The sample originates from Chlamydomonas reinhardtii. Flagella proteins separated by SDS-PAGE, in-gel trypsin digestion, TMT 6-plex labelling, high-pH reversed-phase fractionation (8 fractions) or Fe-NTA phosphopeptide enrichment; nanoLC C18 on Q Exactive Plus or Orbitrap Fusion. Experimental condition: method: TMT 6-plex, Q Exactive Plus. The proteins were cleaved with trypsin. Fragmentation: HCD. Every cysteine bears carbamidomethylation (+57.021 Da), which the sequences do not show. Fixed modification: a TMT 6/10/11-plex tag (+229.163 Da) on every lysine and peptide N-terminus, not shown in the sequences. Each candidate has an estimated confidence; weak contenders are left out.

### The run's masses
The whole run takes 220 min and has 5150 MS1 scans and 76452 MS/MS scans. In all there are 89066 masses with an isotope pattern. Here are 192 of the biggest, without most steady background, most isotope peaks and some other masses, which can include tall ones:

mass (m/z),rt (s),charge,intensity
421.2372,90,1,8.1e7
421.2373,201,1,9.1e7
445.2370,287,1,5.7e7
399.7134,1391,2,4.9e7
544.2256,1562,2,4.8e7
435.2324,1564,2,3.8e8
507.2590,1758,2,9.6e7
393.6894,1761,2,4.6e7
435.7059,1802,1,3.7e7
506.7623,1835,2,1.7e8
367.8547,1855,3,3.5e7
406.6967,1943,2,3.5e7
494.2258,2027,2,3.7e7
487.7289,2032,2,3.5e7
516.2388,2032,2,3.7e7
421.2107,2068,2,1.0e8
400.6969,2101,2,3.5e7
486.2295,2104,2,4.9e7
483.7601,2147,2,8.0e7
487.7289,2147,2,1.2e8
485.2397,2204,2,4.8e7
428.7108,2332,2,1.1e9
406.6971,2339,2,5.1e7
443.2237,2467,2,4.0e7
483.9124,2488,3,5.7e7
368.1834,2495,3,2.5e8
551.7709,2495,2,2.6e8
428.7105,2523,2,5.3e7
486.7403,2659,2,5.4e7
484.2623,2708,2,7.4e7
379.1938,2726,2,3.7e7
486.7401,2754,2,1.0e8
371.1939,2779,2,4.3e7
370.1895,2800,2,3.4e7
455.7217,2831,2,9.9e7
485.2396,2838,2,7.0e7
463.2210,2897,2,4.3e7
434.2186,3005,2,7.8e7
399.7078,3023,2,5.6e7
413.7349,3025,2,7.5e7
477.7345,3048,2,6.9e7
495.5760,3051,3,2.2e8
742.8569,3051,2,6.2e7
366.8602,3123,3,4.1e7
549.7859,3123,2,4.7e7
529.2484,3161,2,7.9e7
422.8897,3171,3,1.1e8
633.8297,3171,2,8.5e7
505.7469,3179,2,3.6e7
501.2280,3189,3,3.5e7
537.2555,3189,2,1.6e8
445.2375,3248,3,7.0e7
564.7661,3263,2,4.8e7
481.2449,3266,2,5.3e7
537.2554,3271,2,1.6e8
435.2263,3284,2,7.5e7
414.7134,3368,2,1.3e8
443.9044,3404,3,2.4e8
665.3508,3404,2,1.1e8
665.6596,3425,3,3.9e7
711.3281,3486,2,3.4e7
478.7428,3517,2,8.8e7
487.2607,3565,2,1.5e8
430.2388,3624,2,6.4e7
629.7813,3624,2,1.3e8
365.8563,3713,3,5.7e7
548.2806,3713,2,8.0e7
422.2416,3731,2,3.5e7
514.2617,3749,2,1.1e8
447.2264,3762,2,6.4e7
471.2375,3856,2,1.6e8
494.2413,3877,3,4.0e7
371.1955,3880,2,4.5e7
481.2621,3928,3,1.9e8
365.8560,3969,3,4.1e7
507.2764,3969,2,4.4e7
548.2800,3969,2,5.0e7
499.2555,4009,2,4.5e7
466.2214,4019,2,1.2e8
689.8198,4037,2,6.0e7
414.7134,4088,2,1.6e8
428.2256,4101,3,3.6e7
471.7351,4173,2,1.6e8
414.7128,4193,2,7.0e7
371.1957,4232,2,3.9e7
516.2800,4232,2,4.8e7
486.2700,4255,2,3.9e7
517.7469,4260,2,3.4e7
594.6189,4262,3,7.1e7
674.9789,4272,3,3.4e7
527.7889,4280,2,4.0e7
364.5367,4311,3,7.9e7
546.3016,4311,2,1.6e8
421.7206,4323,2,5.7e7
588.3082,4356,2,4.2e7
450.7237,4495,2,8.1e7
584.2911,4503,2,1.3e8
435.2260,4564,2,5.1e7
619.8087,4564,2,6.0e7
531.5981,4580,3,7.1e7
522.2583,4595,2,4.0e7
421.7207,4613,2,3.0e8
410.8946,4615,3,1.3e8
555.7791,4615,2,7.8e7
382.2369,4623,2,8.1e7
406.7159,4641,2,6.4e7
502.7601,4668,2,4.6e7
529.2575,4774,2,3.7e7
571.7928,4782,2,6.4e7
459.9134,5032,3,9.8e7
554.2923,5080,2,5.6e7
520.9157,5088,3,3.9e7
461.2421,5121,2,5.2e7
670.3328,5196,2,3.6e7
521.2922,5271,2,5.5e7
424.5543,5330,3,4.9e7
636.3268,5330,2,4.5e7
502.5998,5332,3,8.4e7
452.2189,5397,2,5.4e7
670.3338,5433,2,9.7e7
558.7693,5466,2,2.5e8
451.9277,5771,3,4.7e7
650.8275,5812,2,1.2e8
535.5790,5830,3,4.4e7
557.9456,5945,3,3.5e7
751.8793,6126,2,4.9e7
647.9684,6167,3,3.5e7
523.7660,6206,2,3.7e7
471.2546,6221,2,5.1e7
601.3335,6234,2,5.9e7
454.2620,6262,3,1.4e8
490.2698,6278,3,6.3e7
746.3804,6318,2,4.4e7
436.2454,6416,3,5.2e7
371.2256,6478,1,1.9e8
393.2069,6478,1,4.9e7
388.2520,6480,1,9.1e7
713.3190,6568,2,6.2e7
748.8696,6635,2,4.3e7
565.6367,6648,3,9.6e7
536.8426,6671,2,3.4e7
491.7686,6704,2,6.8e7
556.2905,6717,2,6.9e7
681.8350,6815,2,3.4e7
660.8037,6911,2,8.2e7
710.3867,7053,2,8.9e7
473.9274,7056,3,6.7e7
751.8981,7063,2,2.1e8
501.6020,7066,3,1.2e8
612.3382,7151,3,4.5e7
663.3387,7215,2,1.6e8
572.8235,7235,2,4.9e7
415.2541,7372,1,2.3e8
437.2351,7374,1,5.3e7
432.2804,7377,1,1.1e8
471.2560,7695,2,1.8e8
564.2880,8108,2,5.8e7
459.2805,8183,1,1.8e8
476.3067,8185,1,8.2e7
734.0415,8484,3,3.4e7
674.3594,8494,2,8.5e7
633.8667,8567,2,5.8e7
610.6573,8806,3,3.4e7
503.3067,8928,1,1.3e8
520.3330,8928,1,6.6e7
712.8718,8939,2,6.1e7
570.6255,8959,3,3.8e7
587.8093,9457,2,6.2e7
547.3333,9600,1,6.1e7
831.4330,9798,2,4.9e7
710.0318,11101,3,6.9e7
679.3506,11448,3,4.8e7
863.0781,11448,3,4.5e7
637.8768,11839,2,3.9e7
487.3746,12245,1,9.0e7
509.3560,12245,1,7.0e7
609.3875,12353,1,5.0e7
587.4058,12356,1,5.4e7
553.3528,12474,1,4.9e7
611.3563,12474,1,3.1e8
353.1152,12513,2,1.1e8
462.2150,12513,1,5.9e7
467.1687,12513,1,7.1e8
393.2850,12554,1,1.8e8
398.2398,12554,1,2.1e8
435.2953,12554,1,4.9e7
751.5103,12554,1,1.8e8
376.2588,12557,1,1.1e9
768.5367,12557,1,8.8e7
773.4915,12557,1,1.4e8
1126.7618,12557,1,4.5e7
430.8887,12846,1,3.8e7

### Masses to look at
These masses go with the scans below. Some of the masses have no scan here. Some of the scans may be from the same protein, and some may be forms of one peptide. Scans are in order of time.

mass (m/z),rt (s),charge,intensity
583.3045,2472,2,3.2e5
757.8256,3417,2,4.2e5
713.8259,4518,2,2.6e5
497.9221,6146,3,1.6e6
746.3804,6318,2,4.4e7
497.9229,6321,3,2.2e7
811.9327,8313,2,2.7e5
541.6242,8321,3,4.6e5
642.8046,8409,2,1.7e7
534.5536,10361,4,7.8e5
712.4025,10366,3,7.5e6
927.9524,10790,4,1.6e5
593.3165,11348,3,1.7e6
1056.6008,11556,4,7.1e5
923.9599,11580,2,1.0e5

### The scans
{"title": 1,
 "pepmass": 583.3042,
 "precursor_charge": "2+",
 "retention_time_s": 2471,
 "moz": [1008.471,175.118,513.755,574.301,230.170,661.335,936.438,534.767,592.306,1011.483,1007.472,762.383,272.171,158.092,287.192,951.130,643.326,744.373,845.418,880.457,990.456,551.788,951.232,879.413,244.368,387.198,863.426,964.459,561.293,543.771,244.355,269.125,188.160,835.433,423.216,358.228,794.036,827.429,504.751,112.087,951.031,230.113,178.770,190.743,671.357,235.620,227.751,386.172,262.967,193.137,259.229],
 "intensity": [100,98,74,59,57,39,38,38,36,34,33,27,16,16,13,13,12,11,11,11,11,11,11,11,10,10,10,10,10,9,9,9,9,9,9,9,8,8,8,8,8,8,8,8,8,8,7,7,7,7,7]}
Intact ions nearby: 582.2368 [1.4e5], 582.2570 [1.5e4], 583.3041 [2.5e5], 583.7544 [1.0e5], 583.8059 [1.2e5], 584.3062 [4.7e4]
Top candidate: GASESTTQR
Posterior probability: 99%
From: Uncharacterized protein (CHLRE_16g680700v5, A8J3W1)
Interpreted peaks:
- y1, 175.118
- y5, 592.306
- y8, 879.413
- b1, 287.192
- b2, 358.228
- b4, 574.301
- b5, 661.335
- b6, 762.383
- b7, 863.426
- y1-NH3, 158.092
- y3-NH3, 387.198
- b5-H2O, 643.326
- b6-H2O, 744.373
- b7-H2O, 845.418
- a7, 835.433
- imm R-NH3, 112.087
- whole tag, 230.170

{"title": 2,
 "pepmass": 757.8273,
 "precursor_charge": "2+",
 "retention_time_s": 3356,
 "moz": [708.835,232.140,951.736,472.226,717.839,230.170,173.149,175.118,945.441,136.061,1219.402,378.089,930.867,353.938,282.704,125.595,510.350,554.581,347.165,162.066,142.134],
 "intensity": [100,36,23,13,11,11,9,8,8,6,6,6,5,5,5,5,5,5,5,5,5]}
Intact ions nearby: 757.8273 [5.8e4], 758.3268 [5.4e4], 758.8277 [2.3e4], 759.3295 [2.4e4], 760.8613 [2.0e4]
Top candidate: unassigned

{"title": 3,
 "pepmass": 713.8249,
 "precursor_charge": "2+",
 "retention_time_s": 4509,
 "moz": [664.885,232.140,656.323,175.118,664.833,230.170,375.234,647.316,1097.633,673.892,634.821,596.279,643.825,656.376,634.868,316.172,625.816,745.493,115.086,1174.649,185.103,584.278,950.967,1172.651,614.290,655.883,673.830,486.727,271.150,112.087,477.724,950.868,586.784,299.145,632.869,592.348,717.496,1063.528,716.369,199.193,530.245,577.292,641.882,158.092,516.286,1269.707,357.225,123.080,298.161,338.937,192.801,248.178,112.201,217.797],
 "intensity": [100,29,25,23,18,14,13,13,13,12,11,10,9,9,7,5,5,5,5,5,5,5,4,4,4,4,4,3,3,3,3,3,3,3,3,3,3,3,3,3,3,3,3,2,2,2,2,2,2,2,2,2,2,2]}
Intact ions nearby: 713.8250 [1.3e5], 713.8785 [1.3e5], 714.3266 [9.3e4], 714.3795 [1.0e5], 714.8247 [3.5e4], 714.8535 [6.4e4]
Top candidate: unidentified

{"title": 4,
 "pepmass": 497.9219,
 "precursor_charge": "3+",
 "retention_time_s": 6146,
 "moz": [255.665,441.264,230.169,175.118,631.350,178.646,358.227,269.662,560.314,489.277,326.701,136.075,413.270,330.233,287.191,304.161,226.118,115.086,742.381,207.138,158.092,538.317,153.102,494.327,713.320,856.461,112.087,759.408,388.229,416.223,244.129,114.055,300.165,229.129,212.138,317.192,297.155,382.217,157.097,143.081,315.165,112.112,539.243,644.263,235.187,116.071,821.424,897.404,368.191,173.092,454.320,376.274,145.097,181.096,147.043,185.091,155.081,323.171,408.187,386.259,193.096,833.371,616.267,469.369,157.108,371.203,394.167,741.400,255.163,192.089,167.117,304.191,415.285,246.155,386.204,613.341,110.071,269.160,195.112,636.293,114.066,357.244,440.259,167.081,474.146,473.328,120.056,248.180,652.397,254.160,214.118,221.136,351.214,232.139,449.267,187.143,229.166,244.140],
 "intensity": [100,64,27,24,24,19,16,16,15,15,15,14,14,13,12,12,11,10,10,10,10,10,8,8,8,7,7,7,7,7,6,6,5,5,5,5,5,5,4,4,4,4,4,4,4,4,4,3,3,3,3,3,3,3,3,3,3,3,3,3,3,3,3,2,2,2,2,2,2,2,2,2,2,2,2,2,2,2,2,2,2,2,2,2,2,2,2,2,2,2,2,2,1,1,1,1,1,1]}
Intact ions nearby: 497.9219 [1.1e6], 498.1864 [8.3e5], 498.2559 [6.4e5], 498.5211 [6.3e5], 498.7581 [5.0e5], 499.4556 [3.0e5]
Top candidate: GAT[Phospho]PPQAATAAAR
Posterior probability: 99%
From: Central pair complex 1 (CPC1, Q6J4H1)
Interpreted peaks:
- y1, 175.118
- y2, 246.155
- y3, 317.192
- y4, 388.229
- y5, 489.277
- y6, 560.314
- y7, 631.350
- y8, 759.408
- y9, 856.461
- b1, 287.191
- b2, 358.227
- b3, 539.243
- b4, 636.293
- y1-H2O, 157.108
- y1-NH3, 158.092
- y2-NH3, 229.129
- y3-NH3, 300.165
- y4-NH3, 371.203
- y7-H2O, 613.341
- y8-H2O, 741.400
- y8-NH3, 742.381
- b3-H3PO4, 441.264
- b4-H3PO4, 538.317
- a2, 330.233
- int. AAA, 214.118
- int. AAT-H2O, 226.118
- int. AAT, 244.129
- int. PQA, 297.155
- int. AATA, 315.165
- int. PPQ, 323.171
- int. PQAA, 368.191
- imm R-NH3, 112.087
- whole tag, 230.169

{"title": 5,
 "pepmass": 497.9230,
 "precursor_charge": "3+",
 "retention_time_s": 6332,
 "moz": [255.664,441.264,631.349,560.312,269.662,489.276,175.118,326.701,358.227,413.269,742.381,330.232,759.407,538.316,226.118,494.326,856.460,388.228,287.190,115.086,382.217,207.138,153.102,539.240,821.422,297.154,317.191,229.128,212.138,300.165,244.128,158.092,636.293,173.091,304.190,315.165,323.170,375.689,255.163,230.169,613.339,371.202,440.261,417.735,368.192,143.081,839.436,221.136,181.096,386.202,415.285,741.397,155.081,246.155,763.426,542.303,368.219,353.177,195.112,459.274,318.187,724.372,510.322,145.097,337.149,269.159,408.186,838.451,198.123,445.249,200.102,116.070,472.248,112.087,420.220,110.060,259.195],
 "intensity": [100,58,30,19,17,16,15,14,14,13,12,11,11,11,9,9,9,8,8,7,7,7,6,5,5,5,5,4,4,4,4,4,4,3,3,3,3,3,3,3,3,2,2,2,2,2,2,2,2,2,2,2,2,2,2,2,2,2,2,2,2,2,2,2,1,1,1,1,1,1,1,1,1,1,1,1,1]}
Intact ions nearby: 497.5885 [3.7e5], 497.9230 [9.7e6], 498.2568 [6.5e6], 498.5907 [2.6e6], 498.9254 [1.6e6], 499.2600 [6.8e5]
The same precursor as scan 4, but 3 min later. Shared peaks include scan 4's y2, y3, y4, y5, y6, y7, y8 and y9.
Top candidate: GAT[Phospho]PPQAATAAAR
Posterior probability: 99%
From: Central pair complex 1 (CPC1, Q6J4H1)
Interpreted peaks:
- y1, 175.118
- y2, 246.155
- y3, 317.191
- y4, 388.228
- y5, 489.276
- y6, 560.312
- y7, 631.349
- y8, 759.407
- y9, 856.460
- b1, 287.190
- b2, 358.227
- b3, 539.240
- b4, 636.293
- y1-NH3, 158.092
- y2-NH3, 229.128
- y3-NH3, 300.165
- y4-NH3, 371.202
- y5-NH3, 472.248
- y6-H2O, 542.303
- y7-H2O, 613.339
- y8-H2O, 741.397
- y8-NH3, 742.381
- y9-H2O, 838.451
- y9-NH3, 839.436
- y9-NH3++, 420.220
- b3-H3PO4, 441.264
- b4-H3PO4, 538.316
- b6-H3PO4, 763.426
- a1, 259.195
- a2, 330.232
- int. AA-CO, 115.086
- int. AA, 143.081
- int. AT-CO, 145.097
- int. AT-H2O, 155.081
- int. AT, 173.091
- int. PP, 195.112
- int. PQ-CO, 198.123
- int. QA, 200.102
- int. PQ, 226.118
- int. AAT, 244.128
- int. PQA, 297.154
- int. AATA, 315.165
- int. PPQ, 323.170
- int. PQAA, 368.192
- imm R-NH3, 112.087
- whole tag, 230.169

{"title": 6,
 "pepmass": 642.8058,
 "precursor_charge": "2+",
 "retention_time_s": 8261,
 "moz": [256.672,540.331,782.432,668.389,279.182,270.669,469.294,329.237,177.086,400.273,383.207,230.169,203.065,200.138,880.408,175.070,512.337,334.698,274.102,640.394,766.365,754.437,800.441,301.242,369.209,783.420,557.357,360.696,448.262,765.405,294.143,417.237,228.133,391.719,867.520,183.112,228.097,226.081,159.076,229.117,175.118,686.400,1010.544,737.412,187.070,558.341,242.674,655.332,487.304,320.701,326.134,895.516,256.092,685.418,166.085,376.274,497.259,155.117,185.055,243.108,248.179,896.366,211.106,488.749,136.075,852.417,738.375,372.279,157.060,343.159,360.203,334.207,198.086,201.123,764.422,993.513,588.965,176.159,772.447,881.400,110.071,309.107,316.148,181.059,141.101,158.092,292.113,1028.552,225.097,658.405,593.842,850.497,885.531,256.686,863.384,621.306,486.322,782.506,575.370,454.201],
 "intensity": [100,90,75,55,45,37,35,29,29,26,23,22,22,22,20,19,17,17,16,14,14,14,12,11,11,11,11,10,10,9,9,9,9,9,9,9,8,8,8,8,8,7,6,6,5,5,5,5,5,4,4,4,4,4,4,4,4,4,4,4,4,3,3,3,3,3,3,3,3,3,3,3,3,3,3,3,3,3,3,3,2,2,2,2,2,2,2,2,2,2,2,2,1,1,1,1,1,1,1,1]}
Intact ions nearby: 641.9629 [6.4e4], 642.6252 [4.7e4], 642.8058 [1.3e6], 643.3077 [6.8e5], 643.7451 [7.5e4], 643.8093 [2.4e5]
Top candidate: VAS[Phospho]AQNIDSA
Posterior probability: 99%
From: Uncharacterized protein (CHLRE_16g680700v5, A8J3W1)
Interpreted peaks:
- y2, 177.086
- y3, 292.113
- b1, 329.237
- b2, 400.273
- b5, 766.365
- b6, 880.408
- y2-H2O, 159.076
- y3-H2O, 274.102
- b3-H3PO4, 469.294
- b4-H3PO4, 540.331
- b5-H3PO4, 668.389
- b6-H3PO4, 782.432
- b6-NH3, 863.384
- b7-H3PO4, 895.516
- b8-H3PO4, 1010.544
- a1, 301.242
- a2, 372.279
- a5, 738.375
- a6, 852.417
- int. IDS, 316.148
- int. NID, 343.159
- whole tag, 230.169

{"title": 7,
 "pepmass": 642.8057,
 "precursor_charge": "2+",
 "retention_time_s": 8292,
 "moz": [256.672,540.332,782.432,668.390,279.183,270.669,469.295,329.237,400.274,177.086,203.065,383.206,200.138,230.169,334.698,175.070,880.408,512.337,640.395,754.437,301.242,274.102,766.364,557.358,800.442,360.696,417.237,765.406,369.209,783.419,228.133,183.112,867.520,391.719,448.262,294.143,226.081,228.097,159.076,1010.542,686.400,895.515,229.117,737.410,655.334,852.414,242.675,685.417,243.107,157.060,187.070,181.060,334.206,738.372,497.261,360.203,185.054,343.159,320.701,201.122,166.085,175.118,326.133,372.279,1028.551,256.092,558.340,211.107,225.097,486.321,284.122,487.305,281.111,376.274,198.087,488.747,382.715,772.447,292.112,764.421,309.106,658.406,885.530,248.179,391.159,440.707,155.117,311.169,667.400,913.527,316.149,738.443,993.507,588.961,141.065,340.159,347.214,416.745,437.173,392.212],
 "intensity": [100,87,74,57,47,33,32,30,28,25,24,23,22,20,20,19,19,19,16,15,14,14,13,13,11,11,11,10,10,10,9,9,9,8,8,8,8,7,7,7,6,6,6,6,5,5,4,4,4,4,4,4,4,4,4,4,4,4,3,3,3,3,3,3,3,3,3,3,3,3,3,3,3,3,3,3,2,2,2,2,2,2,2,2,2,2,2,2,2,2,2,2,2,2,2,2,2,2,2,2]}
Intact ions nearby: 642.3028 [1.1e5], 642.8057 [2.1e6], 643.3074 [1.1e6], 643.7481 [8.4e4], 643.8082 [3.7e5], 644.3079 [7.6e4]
Same precursor as scan 6. Recurring here: that scan's b1, b2, b5, b6, y2 and y3.
Top candidate: VAS[Phospho]AQNIDSA
Posterior probability: 99%
From: Uncharacterized protein (CHLRE_16g680700v5, A8J3W1)
Interpreted peaks:
- y2, 177.086
- y3, 292.112
- b1, 329.237
- b2, 400.274
- b5, 766.364
- b6, 880.408
- y2-H2O, 159.076
- y3-H2O, 274.102
- b3-H3PO4, 469.295
- b4-H3PO4, 540.332
- b5-H3PO4, 668.390
- b6-H3PO4, 782.432
- b7-H3PO4, 895.515
- b8-H3PO4, 1010.542
- a1, 301.242
- a2, 372.279
- a5, 738.372
- a6, 852.414
- int. IDS, 316.149
- int. NID, 343.159
- whole tag, 230.169

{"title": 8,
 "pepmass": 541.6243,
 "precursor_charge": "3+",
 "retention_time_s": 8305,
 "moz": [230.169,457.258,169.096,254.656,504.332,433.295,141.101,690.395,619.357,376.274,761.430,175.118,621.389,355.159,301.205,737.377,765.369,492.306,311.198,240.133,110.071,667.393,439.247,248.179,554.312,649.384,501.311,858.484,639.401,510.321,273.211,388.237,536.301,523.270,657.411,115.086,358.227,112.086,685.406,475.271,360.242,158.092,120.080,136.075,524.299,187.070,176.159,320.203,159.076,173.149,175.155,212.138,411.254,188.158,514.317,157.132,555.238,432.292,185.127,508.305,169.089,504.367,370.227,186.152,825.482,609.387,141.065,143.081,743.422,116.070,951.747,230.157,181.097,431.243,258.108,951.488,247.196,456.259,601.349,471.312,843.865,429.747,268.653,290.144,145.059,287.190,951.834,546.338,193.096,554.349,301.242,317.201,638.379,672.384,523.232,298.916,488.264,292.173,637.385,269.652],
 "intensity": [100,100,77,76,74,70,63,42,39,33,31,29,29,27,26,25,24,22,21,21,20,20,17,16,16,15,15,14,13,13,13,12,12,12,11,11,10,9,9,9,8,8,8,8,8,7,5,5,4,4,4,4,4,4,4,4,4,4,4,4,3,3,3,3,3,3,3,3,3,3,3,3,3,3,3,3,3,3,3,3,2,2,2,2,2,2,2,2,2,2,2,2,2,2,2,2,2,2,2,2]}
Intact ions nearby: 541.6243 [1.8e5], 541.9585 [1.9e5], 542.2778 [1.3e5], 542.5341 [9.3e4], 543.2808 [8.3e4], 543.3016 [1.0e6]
Top candidate: ASS[Phospho]PLPAADAGK
Posterior probability: 99%
From: Ricin B lectin domain-containing protein (CHLRE_16g682550v5, A0A2K3CUZ0)
Interpreted peaks:
- y1, 376.274
- y2, 433.295
- y3, 504.332
- y4, 619.357
- y5, 690.395
- y6, 761.430
- y7, 858.484
- y7++, 429.747
- b1, 301.205
- b2, 388.237
- b3, 555.238
- b5, 765.369
- y4-H2O, 601.349
- y5-H2O, 672.384
- y6-H2O, 743.422
- b2-H2O, 370.227
- b3-H3PO4, 457.258
- b4-H3PO4, 554.312
- b5-H3PO4, 667.393
- a1, 273.211
- a2, 360.242
- a5, 737.377
- int. PAA, 240.133
- int. AAD, 258.108
- int. PAAD, 355.159
- whole tag, 230.169

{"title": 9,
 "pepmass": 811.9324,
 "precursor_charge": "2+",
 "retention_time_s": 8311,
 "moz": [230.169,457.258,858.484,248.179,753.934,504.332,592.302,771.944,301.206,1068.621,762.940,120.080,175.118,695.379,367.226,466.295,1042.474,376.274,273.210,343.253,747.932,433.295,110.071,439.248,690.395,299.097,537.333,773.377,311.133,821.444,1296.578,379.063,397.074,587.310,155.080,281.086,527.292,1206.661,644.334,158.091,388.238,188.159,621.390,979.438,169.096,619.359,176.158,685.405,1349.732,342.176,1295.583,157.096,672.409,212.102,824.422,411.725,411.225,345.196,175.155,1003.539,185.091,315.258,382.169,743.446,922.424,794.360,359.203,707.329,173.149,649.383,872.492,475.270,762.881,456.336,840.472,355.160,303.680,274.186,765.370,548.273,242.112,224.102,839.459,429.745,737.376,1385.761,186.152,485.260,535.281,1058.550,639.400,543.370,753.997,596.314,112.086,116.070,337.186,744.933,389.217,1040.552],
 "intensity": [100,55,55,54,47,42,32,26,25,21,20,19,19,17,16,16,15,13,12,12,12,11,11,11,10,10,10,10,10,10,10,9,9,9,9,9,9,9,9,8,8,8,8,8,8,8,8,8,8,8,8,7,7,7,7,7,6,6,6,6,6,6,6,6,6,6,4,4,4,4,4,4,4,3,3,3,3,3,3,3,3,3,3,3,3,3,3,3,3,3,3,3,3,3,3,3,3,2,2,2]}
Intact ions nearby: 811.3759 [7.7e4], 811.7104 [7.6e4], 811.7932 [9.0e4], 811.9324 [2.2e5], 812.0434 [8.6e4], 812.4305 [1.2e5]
Same neutral mass as scan 8, in a different charge state and at about the same time. Shared peaks include scan 8's b5, y1, y2, y3, y4, y5, y7 and y7++.
Top candidate: ASS[Phospho]PLPAADAGK
Posterior probability: 99%
From: Ricin B lectin domain-containing protein (CHLRE_16g682550v5, A0A2K3CUZ0)
Interpreted peaks:
- y1, 376.274
- y2, 433.295
- y3, 504.332
- y4, 619.359
- y5, 690.395
- y7, 858.484
- y7++, 429.745
- y9, 1068.621
- b1, 301.206
- b2, 388.238
- b5, 765.370
- y7-H2O, 840.472
- b3-H3PO4, 457.258
- a1, 273.210
- a5, 737.376
- precursor-H3PO4++, 762.940
- int. PAAD, 355.160
- whole tag, 230.169

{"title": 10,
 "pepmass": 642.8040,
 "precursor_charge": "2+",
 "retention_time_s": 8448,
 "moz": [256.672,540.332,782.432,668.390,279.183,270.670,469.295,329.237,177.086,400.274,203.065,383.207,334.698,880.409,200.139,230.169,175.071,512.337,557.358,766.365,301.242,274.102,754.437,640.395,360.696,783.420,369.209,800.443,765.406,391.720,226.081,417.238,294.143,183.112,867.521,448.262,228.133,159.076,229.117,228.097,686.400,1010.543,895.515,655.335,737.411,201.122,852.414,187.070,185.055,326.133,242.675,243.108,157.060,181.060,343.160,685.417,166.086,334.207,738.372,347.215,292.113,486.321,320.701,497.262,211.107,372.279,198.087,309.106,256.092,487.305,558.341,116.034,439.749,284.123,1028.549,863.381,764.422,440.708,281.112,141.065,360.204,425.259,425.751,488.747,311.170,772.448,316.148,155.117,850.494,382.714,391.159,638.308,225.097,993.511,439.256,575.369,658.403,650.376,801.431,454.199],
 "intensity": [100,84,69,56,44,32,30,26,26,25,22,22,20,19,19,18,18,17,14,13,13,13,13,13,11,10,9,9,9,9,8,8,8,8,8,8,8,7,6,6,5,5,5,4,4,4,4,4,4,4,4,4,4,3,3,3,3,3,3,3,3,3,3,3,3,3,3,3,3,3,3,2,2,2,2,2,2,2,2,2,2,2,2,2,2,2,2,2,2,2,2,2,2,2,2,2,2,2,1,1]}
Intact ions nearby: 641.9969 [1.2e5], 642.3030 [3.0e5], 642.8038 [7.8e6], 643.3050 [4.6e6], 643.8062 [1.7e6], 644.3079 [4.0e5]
Same precursor as scan 7, but 3 min later. Recurring here: scan 7's b1, b2, b5, b6, y2 and y3.
Top candidate: VAS[Phospho]AQNIDSA
Posterior probability: 99%
From: Uncharacterized protein (CHLRE_16g680700v5, A8J3W1)
Interpreted peaks:
- y2, 177.086
- y3, 292.113
- b1, 329.237
- b2, 400.274
- b4, 638.308
- b5, 766.365
- b6, 880.409
- y2-H2O, 159.076
- y3-H2O, 274.102
- b3-H3PO4, 469.295
- b4-H3PO4, 540.332
- b5-H3PO4, 668.390
- b6-H3PO4, 782.432
- b6-NH3, 863.381
- b7-H3PO4, 895.515
- b8-H3PO4, 1010.543
- a1, 301.242
- a2, 372.279
- a5, 738.372
- a6, 852.414
- int. IDS, 316.148
- int. NID, 343.160
- whole tag, 230.169

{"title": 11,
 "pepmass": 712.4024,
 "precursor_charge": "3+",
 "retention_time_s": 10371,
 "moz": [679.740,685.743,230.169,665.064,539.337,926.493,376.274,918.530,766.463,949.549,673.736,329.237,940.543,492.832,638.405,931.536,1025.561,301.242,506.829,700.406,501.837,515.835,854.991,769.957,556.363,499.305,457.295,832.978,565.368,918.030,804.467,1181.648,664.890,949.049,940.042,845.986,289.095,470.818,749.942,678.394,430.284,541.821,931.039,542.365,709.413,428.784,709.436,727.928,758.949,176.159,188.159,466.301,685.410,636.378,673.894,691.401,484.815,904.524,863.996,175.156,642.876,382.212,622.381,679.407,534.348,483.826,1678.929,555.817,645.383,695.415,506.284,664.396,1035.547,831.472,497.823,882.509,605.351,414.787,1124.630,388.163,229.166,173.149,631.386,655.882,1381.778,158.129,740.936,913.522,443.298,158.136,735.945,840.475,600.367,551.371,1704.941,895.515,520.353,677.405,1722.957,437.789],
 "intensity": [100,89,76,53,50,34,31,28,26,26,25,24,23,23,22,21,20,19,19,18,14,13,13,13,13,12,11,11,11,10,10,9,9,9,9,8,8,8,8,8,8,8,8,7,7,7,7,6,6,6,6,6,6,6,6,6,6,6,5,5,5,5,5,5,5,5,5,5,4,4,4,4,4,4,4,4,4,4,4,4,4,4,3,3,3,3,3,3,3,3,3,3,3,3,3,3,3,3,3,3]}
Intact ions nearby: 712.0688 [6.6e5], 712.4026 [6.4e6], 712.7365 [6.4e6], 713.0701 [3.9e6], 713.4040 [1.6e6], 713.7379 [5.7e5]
Top candidate: VTS[Phospho]KGVVCGAVYK
Posterior probability: 99%
From: Uncharacterized protein (CHLRE_16g680700v5, A8J3W1)
Interpreted peaks:
- y1, 376.274
- y2, 539.337
- y3, 638.405
- y4, 709.436
- y5, 766.463
- y6, 926.493
- y7, 1025.561
- y8, 1124.630
- y9, 1181.648
- y10++, 769.957
- b1, 329.237
- b2, 430.284
- b5++, 506.284
- b6++, 555.817
- b7++, 605.351
- y11-H3PO4++, 804.467
- y12-H3PO4++, 854.991
- b3-H3PO4, 499.305
- b4-H3PO4++, 428.784
- b5-H3PO4++, 457.295
- b6-H3PO4++, 506.829
- b7-H3PO4++, 556.363
- b8-H3PO4++, 636.378
- b9-H3PO4++, 664.890
- b10-H3PO4++, 700.406
- b11-H3PO4++, 749.942
- b12-H3PO4++, 831.472
- a1, 301.242
- precursor-H3PO4+++, 679.740
- int. CGA, 289.095
- int. VCGA, 388.163
- whole tag, 230.169

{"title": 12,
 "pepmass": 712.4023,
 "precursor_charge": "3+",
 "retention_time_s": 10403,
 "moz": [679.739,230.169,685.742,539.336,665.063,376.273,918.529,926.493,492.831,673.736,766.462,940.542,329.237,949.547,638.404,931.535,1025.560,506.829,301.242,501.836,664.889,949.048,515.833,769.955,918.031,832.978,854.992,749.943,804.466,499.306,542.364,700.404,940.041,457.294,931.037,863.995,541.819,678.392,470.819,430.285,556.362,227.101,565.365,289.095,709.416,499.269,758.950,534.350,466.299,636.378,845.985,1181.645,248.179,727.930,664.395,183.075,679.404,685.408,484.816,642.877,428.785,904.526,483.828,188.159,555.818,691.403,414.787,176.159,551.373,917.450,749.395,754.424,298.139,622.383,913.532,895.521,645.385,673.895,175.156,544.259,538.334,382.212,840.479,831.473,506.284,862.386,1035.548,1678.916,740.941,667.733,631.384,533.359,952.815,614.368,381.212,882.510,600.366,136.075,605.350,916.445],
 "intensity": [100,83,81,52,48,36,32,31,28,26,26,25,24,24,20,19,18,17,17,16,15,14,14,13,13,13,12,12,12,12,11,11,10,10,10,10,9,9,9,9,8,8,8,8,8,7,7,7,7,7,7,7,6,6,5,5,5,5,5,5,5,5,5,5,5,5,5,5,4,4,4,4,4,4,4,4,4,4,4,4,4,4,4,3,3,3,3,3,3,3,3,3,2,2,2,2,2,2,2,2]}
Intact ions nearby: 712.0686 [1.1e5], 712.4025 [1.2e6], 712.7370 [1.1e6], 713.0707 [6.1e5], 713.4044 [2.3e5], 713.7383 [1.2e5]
The same precursor as scan 11. The peaks in common include that scan's y1, y2, y3, y5, y6, y7, y9 and y10++.
Top candidate: VTS[Phospho]KGVVCGAVYK
Posterior probability: 99%
From: Uncharacterized protein (CHLRE_16g680700v5, A8J3W1)
Interpreted peaks:
- y1, 376.273
- y2, 539.336
- y3, 638.404
- y5, 766.462
- y6, 926.493
- y7, 1025.560
- y9, 1181.645
- y10++, 769.955
- b1, 329.237
- b2, 430.285
- b5++, 506.284
- b6++, 555.818
- b7++, 605.350
- b10++, 749.395
- y11-H3PO4++, 804.466
- y12-H3PO4++, 854.992
- b3-H3PO4, 499.306
- b4-H3PO4++, 428.785
- b5-H3PO4++, 457.294
- b6-H3PO4++, 506.829
- b7-H3PO4++, 556.362
- b8-H3PO4++, 636.378
- b9-H3PO4++, 664.889
- b10-H3PO4++, 700.404
- b11-H3PO4++, 749.943
- b12-H3PO4++, 831.473
- a1, 301.242
- precursor-H3PO4+++, 679.739
- int. CGA, 289.095
- imm Y, 136.075
- whole tag, 230.169

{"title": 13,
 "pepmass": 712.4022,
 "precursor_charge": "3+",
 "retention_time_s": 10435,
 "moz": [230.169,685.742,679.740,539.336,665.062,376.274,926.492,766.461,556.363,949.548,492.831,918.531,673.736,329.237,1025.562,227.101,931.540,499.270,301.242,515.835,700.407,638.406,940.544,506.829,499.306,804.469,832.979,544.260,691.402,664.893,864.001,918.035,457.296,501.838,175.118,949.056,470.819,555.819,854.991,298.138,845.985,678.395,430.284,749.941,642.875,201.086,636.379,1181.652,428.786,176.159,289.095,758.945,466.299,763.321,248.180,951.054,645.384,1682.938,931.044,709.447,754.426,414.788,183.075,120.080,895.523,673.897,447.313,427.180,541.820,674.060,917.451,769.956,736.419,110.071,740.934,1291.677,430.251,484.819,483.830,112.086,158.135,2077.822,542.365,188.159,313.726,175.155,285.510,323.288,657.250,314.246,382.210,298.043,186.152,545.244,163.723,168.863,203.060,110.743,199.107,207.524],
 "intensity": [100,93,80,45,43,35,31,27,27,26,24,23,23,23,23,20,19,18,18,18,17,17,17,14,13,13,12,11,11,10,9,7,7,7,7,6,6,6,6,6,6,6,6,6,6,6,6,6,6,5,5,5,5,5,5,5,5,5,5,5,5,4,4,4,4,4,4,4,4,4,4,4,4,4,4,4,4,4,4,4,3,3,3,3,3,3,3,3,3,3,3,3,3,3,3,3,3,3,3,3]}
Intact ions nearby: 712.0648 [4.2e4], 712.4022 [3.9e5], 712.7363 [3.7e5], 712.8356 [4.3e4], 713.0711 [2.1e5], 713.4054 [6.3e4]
The same precursor as scan 12. Shared peaks include that scan's y1, y2, y3, y5, y6, y7, y9 and y10++.
Top candidate: VTS[Phospho]KGVVCGAVYK
Posterior probability: 99%
From: Uncharacterized protein (CHLRE_16g680700v5, A8J3W1)
Interpreted peaks:
- y1, 376.274
- y2, 539.336
- y3, 638.406
- y4, 709.447
- y5, 766.461
- y6, 926.492
- y7, 1025.562
- y9, 1181.652
- y10++, 769.956
- b1, 329.237
- b2, 430.284
- b6++, 555.819
- y11-H3PO4++, 804.469
- y12-H3PO4++, 854.991
- b3-H3PO4, 499.306
- b4-H3PO4++, 428.786
- b5-H3PO4++, 457.296
- b6-H3PO4++, 506.829
- b7-H3PO4++, 556.363
- b8-H3PO4++, 636.379
- b9-H3PO4++, 664.893
- b10-H3PO4++, 700.407
- b11-H3PO4++, 749.941
- a1, 301.242
- precursor-H3PO4+++, 679.740
- int. CGA, 289.095
- whole tag, 230.169

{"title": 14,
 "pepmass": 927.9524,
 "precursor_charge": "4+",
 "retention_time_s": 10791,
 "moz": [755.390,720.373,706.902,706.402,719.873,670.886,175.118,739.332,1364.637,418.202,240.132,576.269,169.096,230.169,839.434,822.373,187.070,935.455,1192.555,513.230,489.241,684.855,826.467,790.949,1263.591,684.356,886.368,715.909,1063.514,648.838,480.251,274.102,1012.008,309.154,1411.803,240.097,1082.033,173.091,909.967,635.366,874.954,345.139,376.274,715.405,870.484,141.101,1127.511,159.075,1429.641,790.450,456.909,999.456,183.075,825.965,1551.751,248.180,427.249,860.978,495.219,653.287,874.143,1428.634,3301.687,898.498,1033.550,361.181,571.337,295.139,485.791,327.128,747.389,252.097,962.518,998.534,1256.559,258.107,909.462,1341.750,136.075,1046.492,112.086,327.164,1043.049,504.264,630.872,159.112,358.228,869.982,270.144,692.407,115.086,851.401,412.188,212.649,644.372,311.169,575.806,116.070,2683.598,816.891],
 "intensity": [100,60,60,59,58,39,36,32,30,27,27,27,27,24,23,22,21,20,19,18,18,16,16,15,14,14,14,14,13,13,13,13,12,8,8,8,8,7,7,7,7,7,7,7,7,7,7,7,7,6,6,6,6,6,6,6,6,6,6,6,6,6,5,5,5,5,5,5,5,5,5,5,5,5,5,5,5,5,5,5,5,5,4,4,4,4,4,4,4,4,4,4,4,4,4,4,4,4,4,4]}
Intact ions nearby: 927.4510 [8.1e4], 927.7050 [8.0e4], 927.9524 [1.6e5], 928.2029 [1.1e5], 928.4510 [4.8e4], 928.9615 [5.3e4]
Top candidate: GAS[Phospho]AKNTAGAAAPAASGEASVTAEQLM[Oxidation]YSAGGER selected as M+2
Posterior probability: 85%
Other possibilities: GASAKNT[Phospho]AGAAAPAASGEASVTAEQLM[Oxidation]YSAGGER selected as M+2 (confidence 10%)
From: Central pair complex 1 (CPC1, Q6J4H1)
Interpreted peaks, taking the likeliest candidate:
- y1, 175.118
- y3, 361.181
- y4, 418.202
- y5, 489.241
- y6, 576.269
- y7, 739.332
- y8, 886.368
- y9, 999.456
- y10, 1127.511
- y11, 1256.559
- y13, 1428.634
- b2, 358.228
- b9++, 648.838
- b10++, 684.356
- b11++, 719.873
- b12++, 755.390
- b14++, 839.434
- b15++, 874.954
- y8-CH4SO, 822.373
- y9-CH4SO, 935.455
- y10-CH4SO, 1063.514
- y11-CH4SO, 1192.555
- y12-CH4SO, 1263.591
- y13-CH4SO, 1364.637
- b3-H3PO4, 427.249
- b7-H2O++, 575.806
- b8-H3PO4++, 571.337
- b10-H3PO4++, 635.366
- b11-H3PO4++, 670.886
- b12-H3PO4, 1411.803
- b12-H3PO4++, 706.402
- b14-H3PO4++, 790.450
- b15-H3PO4++, 825.965
- b16-H2O++, 909.462
- b16-NH3++, 909.967
- b18-H3PO4++, 962.518
- b20-NH3++, 1082.033
- int. AP-CO, 141.101
- int. AS, 159.075
- int. AP, 169.096
- int. TA, 173.091
- int. GE, 187.070
- int. EQ-H2O, 240.097
- int. AAP, 240.132
- int. EQ, 258.107
- int. SGE, 274.102
- int. AAAP, 311.169
- int. PAAS, 327.164
- int. ASGE, 345.139
- int. PAASGE, 513.230
- imm R-NH3, 112.086
- imm Y, 136.075
- whole tag, 230.169
- b10++ 13C, 684.855
- b12-H3PO4++ 13C, 706.902
- b11++ 13C, 720.373
- b14-H3PO4++ 13C, 790.949
- b15-H3PO4++ 13C, 826.467
- y13 13C, 1429.641

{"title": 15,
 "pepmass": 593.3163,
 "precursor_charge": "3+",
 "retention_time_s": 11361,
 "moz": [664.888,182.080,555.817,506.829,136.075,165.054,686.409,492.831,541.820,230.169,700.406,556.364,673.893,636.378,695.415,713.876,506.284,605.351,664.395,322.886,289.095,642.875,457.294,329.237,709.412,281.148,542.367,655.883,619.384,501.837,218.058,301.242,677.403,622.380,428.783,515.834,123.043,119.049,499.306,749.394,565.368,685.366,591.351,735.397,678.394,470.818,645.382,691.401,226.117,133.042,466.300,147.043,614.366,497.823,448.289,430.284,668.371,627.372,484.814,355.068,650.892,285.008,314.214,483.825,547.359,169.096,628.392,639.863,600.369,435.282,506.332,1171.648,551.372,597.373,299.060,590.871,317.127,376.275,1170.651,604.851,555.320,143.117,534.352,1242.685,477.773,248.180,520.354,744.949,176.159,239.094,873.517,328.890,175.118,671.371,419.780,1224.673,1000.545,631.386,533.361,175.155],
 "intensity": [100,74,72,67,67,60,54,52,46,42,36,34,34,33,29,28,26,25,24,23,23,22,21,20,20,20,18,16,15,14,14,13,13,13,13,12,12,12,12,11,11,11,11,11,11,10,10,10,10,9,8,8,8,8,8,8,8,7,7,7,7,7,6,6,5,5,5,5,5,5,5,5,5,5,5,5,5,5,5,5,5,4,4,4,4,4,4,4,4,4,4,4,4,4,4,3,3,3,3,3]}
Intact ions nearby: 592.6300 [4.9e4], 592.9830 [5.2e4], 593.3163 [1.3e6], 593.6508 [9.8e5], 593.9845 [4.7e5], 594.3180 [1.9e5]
Against scan 13, the neutral mass is about 357.26 Da lighter. Shared peaks include that scan's b1, b2 and b6++. Moved by the same mass: that scan's y2 to 182.080 (y1 here), y3 to 281.148 (y2 here).
Top candidate: VTS[Phospho]KGVVCGAVY
Posterior probability: 95%
From: Uncharacterized protein (CHLRE_16g680700v5, A8J3W1)
Interpreted peaks:
- y1, 182.080
- y2, 281.148
- b1, 329.237
- b2, 430.284
- b4++, 477.773
- b5++, 506.284
- b6++, 555.817
- b7++, 605.351
- b8++, 685.366
- b9++, 713.876
- b10++, 749.394
- b3-H3PO4, 499.306
- b4-H3PO4++, 428.783
- b5-H3PO4++, 457.294
- b6-H3PO4++, 506.829
- b7-H3PO4++, 556.364
- b8-H3PO4++, 636.378
- b9-H3PO4++, 664.888
- b10-H3PO4++, 700.406
- a1, 301.242
- int. CG, 218.058
- int. CGA, 289.095
- int. VCG, 317.127
- imm C(cam), 133.042
- imm Y, 136.075
- whole tag, 230.169

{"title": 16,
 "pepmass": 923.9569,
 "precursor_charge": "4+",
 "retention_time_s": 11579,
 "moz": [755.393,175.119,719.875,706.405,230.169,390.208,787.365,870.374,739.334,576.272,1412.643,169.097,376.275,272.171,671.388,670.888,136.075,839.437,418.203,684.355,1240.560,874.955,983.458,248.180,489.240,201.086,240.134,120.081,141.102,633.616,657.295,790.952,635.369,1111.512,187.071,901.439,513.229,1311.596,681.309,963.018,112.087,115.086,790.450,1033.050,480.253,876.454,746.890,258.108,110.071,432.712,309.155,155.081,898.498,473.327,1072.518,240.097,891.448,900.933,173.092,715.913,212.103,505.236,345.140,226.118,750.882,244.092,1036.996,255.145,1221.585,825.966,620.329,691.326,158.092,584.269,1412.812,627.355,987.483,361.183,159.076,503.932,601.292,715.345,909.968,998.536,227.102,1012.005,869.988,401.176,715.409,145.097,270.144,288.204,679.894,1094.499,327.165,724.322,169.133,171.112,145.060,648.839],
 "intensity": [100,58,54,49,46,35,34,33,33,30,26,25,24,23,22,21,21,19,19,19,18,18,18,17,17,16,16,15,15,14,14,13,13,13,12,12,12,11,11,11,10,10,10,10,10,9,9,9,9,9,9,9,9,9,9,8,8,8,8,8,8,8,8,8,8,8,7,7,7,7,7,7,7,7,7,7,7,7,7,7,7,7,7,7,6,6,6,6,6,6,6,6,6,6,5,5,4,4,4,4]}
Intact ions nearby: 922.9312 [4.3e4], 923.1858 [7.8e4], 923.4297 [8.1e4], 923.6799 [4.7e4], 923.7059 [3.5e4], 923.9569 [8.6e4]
Top candidate: GAS[Phospho]AKNTAGAAAPAASGEASVTAEQLMYSAGGER selected as M+2
Posterior probability: 70%
Other possibilities: GASAKNT[Phospho]AGAAAPAASGEASVTAEQLMYSAGGER selected as M+2 (confidence 30%)
From: Central pair complex 1 (CPC1, Q6J4H1)
Interpreted peaks, taking the likeliest candidate:
- y1, 175.119
- y3, 361.183
- y4, 418.203
- y5, 489.240
- y6, 576.272
- y7, 739.334
- y8, 870.374
- y9, 983.458
- y10, 1111.512
- y11, 1240.560
- y12, 1311.596
- y13, 1412.643
- b8++, 620.329
- b9++, 648.839
- b10++, 684.355
- b11++, 719.875
- b12++, 755.393
- b14++, 839.437
- b15++, 874.955
- y1-NH3, 158.092
- y4-NH3, 401.176
- y10-NH3, 1094.499
- b10-H3PO4++, 635.369
- b11-H3PO4++, 670.888
- b12-H3PO4++, 706.405
- b14-H3PO4++, 790.450
- b15-H3PO4++, 825.966
- int. AP-CO, 141.102
- int. SG, 145.060
- int. TA-CO, 145.097
- int. TA-H2O, 155.081
- int. AS, 159.076
- int. AP, 169.097
- int. TA, 173.092
- int. GE, 187.071
- int. EA, 201.086
- int. EQ-H2O, 240.097
- int. AAP, 240.134
- int. GGE, 244.092
- int. EQ, 258.108
- int. PAAS, 327.165
- int. ASGE, 345.140
- int. PAASGE, 513.229
- imm R-NH3, 112.087
- imm Y, 136.075
- whole tag, 230.169
- b11-H3PO4++ 13C, 671.388
- b14-H3PO4++ 13C, 790.952

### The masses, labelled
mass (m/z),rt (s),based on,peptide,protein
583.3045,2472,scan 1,GASESTTQR,Uncharacterized protein (A8J3W1)
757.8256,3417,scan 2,unlabelled,-
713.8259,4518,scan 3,unlabelled,-
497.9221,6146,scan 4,GAT[Phospho]PPQAATAAAR,CPC1
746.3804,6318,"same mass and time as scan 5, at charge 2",GAT[Phospho]PPQAATAAAR,CPC1
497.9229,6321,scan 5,GAT[Phospho]PPQAATAAAR,CPC1
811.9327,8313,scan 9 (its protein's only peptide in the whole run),ASS[Phospho]PLPAADAGK,Ricin B lectin domain-containing protein (A0A2K3CUZ0) (rests on one peptide)
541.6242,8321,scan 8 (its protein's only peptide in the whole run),ASS[Phospho]PLPAADAGK,Ricin B lectin domain-containing protein (A0A2K3CUZ0) (rests on one peptide)
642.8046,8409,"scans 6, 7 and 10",VAS[Phospho]AQNIDSA,Uncharacterized protein (A8J3W1)
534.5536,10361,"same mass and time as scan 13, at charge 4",VTS[Phospho]KGVVCGAVYK,Uncharacterized protein (A8J3W1)
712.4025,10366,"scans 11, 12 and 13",VTS[Phospho]KGVVCGAVYK,Uncharacterized protein (A8J3W1)
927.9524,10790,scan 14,GAS[Phospho]AKNTAGAAAPAASGEASVTAEQLM[Oxidation]YSAGGER selected as M+2 (site uncertain),CPC1
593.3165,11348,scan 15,VTS[Phospho]KGVVCGAVY,Uncharacterized protein (A8J3W1)
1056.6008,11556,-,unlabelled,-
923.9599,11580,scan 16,GAS[Phospho]AKNTAGAAAPAASGEASVTAEQLMYSAGGER selected as M+2 (site uncertain),CPC1

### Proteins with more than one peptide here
- Scans 1, 6, 7, 10, 11, 12, 13 and 15: 4 peptides of Uncharacterized protein (CHLRE_16g680700v5, A8J3W1). These scans cover residues 138-146 and 266-288 of its 288 residues.
- Scans 4, 5, 14 and 16: 2 peptides of Central pair complex 1 (CPC1, Q6J4H1). These scans cover residues 1863-1909 of its 1929 residues.